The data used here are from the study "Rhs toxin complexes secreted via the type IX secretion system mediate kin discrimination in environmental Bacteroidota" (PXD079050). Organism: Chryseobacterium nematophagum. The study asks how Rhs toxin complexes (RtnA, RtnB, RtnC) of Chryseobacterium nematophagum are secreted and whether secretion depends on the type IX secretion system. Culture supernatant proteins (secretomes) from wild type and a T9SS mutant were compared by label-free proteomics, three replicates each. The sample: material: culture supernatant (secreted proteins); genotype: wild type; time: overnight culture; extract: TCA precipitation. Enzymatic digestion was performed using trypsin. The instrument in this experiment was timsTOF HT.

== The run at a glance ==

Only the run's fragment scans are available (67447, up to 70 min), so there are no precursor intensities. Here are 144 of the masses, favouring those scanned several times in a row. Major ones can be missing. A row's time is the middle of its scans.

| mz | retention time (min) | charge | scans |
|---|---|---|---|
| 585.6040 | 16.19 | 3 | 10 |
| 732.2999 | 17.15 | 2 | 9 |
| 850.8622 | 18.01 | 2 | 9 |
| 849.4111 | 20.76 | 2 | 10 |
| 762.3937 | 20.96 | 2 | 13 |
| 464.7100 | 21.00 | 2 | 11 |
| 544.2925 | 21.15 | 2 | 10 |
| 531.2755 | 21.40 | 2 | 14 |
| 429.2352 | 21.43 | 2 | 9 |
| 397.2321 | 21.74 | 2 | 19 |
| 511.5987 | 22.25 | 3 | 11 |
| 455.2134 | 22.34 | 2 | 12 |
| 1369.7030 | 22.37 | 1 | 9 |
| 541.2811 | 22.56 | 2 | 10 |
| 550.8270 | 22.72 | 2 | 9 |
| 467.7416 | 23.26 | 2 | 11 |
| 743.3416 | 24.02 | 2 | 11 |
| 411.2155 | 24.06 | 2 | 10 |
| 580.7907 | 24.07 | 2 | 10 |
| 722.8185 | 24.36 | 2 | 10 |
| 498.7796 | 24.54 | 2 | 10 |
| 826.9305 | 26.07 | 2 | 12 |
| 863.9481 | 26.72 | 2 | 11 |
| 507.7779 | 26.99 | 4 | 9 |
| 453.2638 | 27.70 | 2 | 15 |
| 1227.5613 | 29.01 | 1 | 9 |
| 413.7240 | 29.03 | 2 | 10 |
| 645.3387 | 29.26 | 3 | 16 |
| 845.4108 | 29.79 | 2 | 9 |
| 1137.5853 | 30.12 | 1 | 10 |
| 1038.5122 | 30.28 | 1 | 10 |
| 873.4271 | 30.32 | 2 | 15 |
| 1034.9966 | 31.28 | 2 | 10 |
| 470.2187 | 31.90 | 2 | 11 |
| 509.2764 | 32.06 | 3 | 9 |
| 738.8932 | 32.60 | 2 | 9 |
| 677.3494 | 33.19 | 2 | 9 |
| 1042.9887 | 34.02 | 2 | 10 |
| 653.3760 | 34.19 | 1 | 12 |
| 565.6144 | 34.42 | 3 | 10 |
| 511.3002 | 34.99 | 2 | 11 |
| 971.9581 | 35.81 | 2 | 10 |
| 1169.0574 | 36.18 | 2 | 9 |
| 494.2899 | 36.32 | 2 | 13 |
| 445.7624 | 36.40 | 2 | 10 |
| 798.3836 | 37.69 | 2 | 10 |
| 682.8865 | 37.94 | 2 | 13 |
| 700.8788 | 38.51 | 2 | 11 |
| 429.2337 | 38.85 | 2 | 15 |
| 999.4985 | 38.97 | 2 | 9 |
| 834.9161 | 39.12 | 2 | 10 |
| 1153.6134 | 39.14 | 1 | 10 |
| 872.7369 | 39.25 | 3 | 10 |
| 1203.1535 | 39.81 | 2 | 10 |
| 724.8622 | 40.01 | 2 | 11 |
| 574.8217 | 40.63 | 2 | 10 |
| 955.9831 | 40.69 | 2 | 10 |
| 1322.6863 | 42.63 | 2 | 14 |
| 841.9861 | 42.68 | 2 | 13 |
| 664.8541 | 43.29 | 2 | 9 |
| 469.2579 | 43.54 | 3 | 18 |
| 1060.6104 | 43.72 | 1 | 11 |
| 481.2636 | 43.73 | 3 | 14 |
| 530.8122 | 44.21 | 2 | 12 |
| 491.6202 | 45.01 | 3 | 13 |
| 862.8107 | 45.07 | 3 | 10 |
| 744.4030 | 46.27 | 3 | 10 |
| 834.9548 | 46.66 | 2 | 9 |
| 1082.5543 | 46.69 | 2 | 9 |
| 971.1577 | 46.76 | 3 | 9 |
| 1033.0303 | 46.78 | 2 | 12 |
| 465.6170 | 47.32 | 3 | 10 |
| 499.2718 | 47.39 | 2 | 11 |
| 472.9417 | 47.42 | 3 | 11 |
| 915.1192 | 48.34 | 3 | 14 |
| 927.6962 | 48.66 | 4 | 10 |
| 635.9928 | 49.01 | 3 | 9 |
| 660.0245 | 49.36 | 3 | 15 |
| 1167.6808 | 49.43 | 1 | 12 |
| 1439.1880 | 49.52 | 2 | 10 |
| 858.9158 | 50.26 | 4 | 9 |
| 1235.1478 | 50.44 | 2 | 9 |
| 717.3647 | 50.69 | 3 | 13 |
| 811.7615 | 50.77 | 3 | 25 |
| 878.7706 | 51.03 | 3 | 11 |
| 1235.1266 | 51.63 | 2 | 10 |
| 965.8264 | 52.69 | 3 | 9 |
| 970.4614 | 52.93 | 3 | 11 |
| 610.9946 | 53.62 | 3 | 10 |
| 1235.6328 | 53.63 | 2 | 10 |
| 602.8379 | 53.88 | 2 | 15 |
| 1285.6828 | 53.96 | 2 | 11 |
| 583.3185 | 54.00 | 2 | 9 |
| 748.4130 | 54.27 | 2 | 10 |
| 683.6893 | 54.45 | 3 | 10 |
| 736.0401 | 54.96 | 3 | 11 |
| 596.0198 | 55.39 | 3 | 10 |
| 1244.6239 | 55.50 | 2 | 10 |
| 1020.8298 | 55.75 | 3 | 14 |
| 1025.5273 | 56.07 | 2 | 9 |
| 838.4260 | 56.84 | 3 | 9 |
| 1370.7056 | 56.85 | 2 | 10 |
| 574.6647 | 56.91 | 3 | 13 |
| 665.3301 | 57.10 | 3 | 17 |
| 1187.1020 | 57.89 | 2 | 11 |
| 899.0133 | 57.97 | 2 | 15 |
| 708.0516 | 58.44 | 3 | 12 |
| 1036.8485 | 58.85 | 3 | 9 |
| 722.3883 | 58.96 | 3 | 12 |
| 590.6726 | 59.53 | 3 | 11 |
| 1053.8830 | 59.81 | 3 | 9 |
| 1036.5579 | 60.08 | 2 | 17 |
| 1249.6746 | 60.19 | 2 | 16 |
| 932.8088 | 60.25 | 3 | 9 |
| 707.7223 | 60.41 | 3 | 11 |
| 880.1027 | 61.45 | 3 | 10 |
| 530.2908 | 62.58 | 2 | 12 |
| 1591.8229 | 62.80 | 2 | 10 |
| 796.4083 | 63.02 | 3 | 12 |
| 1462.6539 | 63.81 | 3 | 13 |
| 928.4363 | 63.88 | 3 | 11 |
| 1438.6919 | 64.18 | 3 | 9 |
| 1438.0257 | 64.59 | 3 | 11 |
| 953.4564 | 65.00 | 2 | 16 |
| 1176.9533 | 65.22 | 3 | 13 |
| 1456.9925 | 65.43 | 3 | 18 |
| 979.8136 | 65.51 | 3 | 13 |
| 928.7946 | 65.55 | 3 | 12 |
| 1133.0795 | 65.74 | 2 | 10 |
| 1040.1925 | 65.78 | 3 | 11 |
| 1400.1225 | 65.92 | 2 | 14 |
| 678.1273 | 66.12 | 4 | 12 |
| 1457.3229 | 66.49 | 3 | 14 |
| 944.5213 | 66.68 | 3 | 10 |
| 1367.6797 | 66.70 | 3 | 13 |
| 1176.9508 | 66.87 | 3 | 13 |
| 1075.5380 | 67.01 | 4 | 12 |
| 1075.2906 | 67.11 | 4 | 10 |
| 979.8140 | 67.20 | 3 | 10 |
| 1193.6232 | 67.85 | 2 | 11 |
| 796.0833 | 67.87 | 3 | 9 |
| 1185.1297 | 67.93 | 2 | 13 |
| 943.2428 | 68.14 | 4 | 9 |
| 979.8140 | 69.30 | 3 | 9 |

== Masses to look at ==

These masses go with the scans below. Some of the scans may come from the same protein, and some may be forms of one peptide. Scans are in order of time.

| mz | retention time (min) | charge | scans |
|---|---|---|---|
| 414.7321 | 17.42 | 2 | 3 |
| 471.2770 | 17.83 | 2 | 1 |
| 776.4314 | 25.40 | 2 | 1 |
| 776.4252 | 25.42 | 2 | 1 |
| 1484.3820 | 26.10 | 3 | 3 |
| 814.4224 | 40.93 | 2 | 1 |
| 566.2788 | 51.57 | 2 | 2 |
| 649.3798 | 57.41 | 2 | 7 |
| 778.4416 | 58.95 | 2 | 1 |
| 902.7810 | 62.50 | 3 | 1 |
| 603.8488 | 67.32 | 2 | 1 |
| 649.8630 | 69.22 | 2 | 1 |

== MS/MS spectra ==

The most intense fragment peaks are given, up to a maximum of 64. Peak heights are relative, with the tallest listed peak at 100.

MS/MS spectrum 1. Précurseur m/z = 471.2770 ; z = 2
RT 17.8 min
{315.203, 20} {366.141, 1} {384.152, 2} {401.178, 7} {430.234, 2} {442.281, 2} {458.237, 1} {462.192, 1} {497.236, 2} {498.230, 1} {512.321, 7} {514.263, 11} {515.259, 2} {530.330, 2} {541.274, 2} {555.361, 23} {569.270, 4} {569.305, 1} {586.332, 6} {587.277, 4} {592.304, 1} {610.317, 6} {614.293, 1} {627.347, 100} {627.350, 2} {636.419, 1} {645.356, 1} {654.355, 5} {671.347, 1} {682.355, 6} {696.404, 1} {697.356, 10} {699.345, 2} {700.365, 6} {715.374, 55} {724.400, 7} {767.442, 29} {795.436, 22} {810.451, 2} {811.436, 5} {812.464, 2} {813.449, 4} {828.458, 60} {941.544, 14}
Fragment matches:
315.203: y3
401.178: int ERD
430.234: y4
498.230: int ERDP
512.321: b4
514.263: int IERD
569.305: y5-NH3
586.332: y5
610.317: b5-NH3
627.347: b5
696.404: a6
715.374: y6
724.400: b6
767.442: a7
795.436: b7
810.451: y7-H2O
811.436: y7-NH3
828.458: y7
941.544: precursor
Proposed peptides:
- IIERDPAK, probability 0.99
From: Uncharacterized protein (D1632_11750, A0A3M7L6T1)

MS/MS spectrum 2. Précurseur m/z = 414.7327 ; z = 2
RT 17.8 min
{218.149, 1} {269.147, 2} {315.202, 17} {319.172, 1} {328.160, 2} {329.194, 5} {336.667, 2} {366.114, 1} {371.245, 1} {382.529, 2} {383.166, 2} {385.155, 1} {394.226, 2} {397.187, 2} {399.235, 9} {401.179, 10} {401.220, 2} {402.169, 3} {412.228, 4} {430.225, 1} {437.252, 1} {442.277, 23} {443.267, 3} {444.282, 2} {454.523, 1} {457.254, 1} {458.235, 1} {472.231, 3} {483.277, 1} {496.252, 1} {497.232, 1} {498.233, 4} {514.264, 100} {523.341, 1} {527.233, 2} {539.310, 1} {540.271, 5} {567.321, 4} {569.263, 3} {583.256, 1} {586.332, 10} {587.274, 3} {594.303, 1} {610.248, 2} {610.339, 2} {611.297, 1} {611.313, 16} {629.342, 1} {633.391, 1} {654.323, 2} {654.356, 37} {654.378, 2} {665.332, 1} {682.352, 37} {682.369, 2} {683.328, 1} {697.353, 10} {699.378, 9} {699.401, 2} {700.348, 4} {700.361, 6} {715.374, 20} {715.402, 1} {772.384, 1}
Relative to scan 1, this peptide measures about 113.09 Da lighter. Shared peaks include scan 1's y3, y4, y5 and y6. Moved by the same mass: that scan's b4 to 399.235 (b3 here), b5 to 514.264 (b4 here), b6 to 611.313 (b5 here), b7 to 682.352 (b6 here).
Fragment matches:
218.149: y2
315.202: y3
383.166: int ERD-H2O
399.235: b3
401.179: int ERD
430.225: y4
496.252: b4-H2O
497.232: b4-NH3
498.233: int ERDP
514.264: b4
586.332: y5
611.313: b5
654.356: a6
665.332: b6-NH3
682.352: b6
715.374: y6
Proposed peptides:
- IERDPAK, probability 0.99
From: Uncharacterized protein (D1632_11750, A0A3M7L6T1)

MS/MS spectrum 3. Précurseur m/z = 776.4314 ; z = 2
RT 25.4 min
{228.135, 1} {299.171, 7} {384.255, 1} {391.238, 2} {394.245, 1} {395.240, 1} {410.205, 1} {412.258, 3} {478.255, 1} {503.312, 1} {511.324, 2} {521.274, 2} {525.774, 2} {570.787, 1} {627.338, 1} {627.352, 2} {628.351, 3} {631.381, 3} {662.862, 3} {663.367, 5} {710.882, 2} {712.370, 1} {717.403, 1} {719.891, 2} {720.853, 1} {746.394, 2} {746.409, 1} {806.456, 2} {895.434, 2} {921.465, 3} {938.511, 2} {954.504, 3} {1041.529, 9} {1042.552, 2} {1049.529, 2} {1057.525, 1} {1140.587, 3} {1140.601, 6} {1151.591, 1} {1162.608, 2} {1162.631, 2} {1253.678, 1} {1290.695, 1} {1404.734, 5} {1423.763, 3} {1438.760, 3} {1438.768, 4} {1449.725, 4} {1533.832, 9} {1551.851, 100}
Fragment matches:
228.135: b2
299.171: b3
394.245: b4-H2O
412.258: b4
503.312: y4
511.324: b5
521.274: y9++
627.352: y11++
631.381: y5
662.862: y12++
710.882: y13-H2O++
717.403: b7-H2O
719.891: y13++
746.409: y6
806.456: b8
921.465: b9
954.504: y8
1041.529: y9
1049.529: b10
1140.601: y10
1162.631: b11
1253.678: y11
1290.695: b12
1438.768: y13
1551.851: precursor
Proposed peptides:
- INALVSHADQIKDK, probability 0.99
From: Gliding motility protein GldM (D1631_15545, A0A3M7TLV2)

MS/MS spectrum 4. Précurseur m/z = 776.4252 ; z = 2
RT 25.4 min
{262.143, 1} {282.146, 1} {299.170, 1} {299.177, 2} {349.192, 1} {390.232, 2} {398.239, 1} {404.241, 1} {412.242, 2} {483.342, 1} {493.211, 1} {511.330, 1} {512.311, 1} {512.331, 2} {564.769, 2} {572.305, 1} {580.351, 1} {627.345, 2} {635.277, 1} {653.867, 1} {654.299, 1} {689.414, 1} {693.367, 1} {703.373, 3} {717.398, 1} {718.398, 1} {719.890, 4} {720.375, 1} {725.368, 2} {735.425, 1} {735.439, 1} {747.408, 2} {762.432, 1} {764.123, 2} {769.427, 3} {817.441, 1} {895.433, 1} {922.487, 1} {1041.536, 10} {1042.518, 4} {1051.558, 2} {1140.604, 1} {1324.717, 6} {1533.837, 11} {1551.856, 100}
The same precursor as scan 3 and at about the same time. Recurring here: that scan's b3, b5, y9, y10, y11++ and y13++.
Fragment matches:
262.143: y2
282.146: b3-NH3
299.170: b3
390.232: y3
398.239: int NALV
511.330: b5
580.351: b6-H2O
627.345: y11++
653.867: y12-H2O++
703.373: b13++
717.398: b7-H2O
718.398: b7-NH3
719.890: y13++
735.425: b7
817.441: y7
1041.536: y9
1140.604: y10
1324.717: y12
1551.856: precursor
Proposed peptides:
- INALVSHADQIKDK, probability 0.99
From: Gliding motility protein GldM (D1631_15545, A0A3M7TLV2)

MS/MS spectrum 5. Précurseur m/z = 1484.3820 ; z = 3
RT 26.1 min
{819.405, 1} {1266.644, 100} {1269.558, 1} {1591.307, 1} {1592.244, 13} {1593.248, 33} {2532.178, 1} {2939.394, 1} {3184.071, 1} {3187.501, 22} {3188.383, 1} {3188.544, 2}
Fragment matches: nothing assigned
Proposed peptides: unidentified

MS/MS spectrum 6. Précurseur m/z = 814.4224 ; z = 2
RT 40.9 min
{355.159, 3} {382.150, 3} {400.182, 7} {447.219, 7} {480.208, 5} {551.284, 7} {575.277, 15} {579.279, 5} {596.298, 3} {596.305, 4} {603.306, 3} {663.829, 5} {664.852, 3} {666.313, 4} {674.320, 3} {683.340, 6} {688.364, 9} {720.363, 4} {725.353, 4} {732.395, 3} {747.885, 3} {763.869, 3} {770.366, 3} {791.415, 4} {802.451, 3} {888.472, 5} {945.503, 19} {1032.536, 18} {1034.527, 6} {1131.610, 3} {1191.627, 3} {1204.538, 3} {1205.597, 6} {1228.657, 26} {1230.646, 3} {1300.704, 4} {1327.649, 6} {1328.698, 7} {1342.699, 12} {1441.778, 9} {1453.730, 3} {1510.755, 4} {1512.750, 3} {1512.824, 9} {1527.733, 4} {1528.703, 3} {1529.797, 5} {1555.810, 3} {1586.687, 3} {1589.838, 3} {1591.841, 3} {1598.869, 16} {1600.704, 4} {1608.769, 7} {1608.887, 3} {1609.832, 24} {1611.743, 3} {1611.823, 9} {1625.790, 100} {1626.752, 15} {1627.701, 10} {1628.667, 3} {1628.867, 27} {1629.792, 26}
Fragment matches:
400.182: b4
447.219: y4
480.208: b5-NH3
575.277: y6
579.279: b6-NH3
596.305: b6
666.313: b7-NH3
683.340: b7
688.364: y7
720.363: y15-H2O++
888.472: y9
945.503: y10
1032.536: y11
1131.610: y12
1228.657: y13
1342.699: y14
Proposed peptides:
- GLDNPVSGSILGADNAK, probability 0.99
From: Gliding motility protein GldM (D1631_15545, A0A3M7TLV2)

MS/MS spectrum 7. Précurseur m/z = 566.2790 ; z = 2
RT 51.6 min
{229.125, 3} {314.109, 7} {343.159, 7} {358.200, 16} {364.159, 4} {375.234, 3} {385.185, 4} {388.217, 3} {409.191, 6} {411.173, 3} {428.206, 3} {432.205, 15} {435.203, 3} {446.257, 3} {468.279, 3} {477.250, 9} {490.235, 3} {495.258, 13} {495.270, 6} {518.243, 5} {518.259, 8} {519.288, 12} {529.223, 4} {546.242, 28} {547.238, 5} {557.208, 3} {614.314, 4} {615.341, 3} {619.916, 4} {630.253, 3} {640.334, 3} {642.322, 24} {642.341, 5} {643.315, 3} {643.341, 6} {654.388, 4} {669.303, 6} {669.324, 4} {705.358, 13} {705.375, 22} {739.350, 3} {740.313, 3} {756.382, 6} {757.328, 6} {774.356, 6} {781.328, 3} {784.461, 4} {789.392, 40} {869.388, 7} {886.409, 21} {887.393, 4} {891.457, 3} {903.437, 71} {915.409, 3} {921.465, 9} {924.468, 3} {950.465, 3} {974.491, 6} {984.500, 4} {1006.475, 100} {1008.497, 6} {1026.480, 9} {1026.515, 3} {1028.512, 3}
Fragment matches:
343.159: b3
358.200: y3
432.205: int FFH
477.250: y4-H2O
490.235: b4
495.258: y4
495.270: int FHPI
546.242: int NFFH
642.322: y5
757.328: b6-NH3
774.356: b6
789.392: y6
886.409: y7-NH3
903.437: y7
984.500: b8
Proposed peptides:
- DLNFFHPIE, probability 0.99
From: Uncharacterized protein (D1632_11750, A0A3M7L6T1)

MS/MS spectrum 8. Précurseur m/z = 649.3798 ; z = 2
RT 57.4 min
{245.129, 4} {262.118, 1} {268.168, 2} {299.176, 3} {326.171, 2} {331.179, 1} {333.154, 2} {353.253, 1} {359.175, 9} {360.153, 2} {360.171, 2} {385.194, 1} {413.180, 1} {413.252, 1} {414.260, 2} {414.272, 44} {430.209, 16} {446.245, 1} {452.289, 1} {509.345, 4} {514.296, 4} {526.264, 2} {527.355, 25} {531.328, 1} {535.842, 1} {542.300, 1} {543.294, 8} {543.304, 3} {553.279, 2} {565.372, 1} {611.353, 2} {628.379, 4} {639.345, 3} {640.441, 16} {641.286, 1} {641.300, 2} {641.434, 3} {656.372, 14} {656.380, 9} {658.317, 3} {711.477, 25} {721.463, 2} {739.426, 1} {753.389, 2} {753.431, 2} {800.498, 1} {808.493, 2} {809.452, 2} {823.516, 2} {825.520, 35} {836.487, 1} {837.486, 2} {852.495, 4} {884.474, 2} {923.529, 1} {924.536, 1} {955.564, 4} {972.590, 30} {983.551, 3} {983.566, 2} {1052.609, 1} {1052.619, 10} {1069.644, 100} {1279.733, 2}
Fragment matches:
245.129: int PF
262.118: int FN
268.168: int PVA
326.171: b3
333.154: int FNA
359.175: int PFN
414.272: y4
430.209: int PFNA
527.355: y5
543.294: int PFNAI
640.441: y6
641.300: b6-NH3
656.380: int PFNAIL
658.317: b6
711.477: y7
753.389: b7-H2O
808.493: y8-NH3
825.520: y8
955.564: y9-NH3
972.590: y9
1052.609: y10-NH3
1069.644: y10
Proposed peptides:
- DLPFNAILPVAK, probability 0.99
From: Uncharacterized protein (D1632_11750, A0A3M7L6T1)

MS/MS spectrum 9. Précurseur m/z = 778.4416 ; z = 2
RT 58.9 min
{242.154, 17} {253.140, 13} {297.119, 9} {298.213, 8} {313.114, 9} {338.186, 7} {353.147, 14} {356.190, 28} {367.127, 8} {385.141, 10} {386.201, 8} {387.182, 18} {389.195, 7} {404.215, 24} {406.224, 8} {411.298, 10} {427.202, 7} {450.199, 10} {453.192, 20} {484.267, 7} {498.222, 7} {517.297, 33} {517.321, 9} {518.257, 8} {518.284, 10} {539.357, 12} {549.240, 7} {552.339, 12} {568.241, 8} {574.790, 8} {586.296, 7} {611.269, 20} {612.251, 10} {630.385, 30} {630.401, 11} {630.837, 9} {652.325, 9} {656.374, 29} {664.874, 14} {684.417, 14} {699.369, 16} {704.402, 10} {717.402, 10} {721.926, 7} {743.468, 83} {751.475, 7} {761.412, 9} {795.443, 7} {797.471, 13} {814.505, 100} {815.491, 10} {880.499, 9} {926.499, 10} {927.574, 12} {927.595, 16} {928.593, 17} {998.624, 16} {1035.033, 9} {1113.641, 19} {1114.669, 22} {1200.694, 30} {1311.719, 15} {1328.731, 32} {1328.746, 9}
Fragment matches:
298.213: int LAL
338.186: b3-H2O
356.190: b3
386.201: y3-H2O
387.182: y3-NH3
404.215: y3
411.298: int LALL
517.297: y4
611.269: b6-H2O
612.251: b6-NH3
630.385: y5
656.374: y12-NH3++
664.874: y12++
743.468: y6
797.471: y7-NH3
814.505: y7
926.499: b9
927.595: y8
928.593: y8 13C
998.624: y9
1113.641: y10
1200.694: y11
1311.719: y12-NH3
1328.746: y12
Proposed peptides:
- NLQSDALALLLQEK, probability 0.99
From: Gliding motility protein GldM (D1631_15545, A0A3M7TLV2)

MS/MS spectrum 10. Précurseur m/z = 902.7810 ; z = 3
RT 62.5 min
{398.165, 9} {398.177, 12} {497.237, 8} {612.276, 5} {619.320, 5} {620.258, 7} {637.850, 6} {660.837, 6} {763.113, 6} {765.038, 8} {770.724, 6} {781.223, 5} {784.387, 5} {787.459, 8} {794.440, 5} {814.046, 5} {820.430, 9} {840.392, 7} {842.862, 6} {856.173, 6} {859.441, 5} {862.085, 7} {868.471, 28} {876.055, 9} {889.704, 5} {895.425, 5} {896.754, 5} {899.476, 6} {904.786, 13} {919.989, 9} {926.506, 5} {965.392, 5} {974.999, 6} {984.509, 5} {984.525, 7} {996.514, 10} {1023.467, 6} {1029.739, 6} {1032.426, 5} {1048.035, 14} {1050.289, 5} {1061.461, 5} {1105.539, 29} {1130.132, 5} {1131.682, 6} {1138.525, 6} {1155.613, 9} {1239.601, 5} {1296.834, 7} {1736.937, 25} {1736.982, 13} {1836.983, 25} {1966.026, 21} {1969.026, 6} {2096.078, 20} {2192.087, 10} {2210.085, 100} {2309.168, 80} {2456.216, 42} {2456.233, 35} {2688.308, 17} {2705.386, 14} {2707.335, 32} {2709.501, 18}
Fragment matches:
398.177: b3
497.237: b4
612.276: b5
787.459: y7
868.471: y15++
974.999: y17-NH3++
1048.035: y18++
1105.539: y19++
1836.983: y16
1966.026: y17
2192.087: y19-H2O
2210.085: y19
2309.168: y20
2456.216: y21
Proposed peptides:
- SYFVDEETPYNFIGEKLDEVLAK, probability 0.90
From: DUF3822 family protein (D1632_05145, A0A3M7LCS2)

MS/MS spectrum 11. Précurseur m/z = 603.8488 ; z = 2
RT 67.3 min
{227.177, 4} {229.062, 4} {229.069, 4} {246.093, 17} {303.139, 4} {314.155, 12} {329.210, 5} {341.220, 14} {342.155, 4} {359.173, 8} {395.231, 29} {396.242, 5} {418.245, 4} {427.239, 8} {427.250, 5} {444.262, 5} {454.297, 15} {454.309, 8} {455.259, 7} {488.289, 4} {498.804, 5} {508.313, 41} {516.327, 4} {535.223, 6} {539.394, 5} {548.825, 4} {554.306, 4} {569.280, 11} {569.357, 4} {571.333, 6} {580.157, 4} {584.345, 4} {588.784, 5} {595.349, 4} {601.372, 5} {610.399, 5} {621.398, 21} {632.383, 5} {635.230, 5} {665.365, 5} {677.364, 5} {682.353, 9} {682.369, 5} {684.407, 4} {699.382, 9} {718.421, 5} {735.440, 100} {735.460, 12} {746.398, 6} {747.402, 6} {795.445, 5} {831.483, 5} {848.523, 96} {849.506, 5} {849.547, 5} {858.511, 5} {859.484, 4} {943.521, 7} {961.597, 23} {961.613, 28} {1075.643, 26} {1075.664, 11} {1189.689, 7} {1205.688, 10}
Fragment matches:
227.177: int IL
229.062: b2-NH3
246.093: b2
341.220: int NIL
359.173: b3
395.231: y3
455.259: int NILN
488.289: int NLLF
508.313: y4
569.280: b5-NH3
621.398: y5
682.353: b6-NH3
699.382: b6
718.421: y6-NH3
735.440: y6
795.445: b7-NH3
831.483: y7-NH3
848.523: y7
961.613: y8
1075.643: y9
Proposed peptides:
- MNILNLLFTK, probability 0.99
From: DUF3822 family protein (D1632_05145, A0A3M7LCS2)

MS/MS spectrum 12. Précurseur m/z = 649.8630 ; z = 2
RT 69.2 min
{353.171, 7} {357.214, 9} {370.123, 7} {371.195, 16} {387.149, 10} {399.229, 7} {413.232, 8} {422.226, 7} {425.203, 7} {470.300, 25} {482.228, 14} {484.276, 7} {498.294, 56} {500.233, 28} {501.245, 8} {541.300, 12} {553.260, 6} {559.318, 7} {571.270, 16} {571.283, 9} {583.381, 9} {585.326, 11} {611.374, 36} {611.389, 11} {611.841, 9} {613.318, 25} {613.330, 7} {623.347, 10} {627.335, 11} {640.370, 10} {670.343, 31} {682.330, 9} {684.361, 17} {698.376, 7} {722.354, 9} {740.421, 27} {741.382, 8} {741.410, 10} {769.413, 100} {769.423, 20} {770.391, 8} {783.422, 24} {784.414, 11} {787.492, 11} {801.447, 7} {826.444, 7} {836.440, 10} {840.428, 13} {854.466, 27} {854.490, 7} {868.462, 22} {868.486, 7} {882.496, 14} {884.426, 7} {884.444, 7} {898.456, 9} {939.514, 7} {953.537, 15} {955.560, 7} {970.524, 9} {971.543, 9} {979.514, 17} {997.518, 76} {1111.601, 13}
Fragment matches:
371.195: int LEQ
387.149: int EQE
413.232: y4-H2O
470.300: a5
484.276: int ILEQ
498.294: b5
500.233: int LEQE
541.300: y5-H2O
559.318: y5
583.381: a6
611.374: b6
670.343: y6-H2O
740.421: b7
783.422: y7-H2O
784.414: y7-NH3
801.447: y7
868.486: b8
953.537: y9-H2O
971.543: y9
979.514: b9-H2O
997.518: b9
Proposed peptides:
- DIVGILEQELAV, probability 0.99
From: Acyl carrier protein (D1632_10295, A0A3M7LB32)

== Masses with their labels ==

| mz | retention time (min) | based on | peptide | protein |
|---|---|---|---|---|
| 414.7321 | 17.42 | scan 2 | IERDPAK | Uncharacterized protein (A0A3M7L6T1) |
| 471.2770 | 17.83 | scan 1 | IIERDPAK | Uncharacterized protein (A0A3M7L6T1) |
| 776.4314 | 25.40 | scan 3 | INALVSHADQIKDK | Gliding motility protein GldM (A0A3M7TLV2) |
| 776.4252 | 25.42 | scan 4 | INALVSHADQIKDK | Gliding motility protein GldM (A0A3M7TLV2) |
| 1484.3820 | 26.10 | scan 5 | unlabelled | - |
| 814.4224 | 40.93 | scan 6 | GLDNPVSGSILGADNAK | Gliding motility protein GldM (A0A3M7TLV2) |
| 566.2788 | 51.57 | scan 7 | DLNFFHPIE | Uncharacterized protein (A0A3M7L6T1) |
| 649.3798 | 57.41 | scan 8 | DLPFNAILPVAK | Uncharacterized protein (A0A3M7L6T1) |
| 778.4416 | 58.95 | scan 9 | NLQSDALALLLQEK | Gliding motility protein GldM (A0A3M7TLV2) |
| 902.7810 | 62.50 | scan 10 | SYFVDEETPYNFIGEKLDEVLAK | DUF3822 family protein (A0A3M7LCS2) |
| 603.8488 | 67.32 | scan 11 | MNILNLLFTK | DUF3822 family protein (A0A3M7LCS2) |
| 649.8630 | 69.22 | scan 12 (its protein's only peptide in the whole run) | DIVGILEQELAV | Acyl carrier protein (A0A3M7LB32) (rests on one peptide) |

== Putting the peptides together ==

- Scans 1, 2, 7 and 8: 4 peptides of Uncharacterized protein (D1632_11750, A0A3M7L6T1). These scans cover residues 62-73, 215-222 and 242-250 of its 250 residues.
- Scans 3, 4, 6 and 9: 3 peptides of Gliding motility protein GldM (D1631_15545, A0A3M7TLV2). These scans cover residues 87-100, 226-239 and 357-373 of its 530 residues.
- Scans 10 and 11: 2 peptides of DUF3822 family protein (D1632_05145, A0A3M7LCS2). These scans cover residues 1-10 and 28-50 of its 238 residues.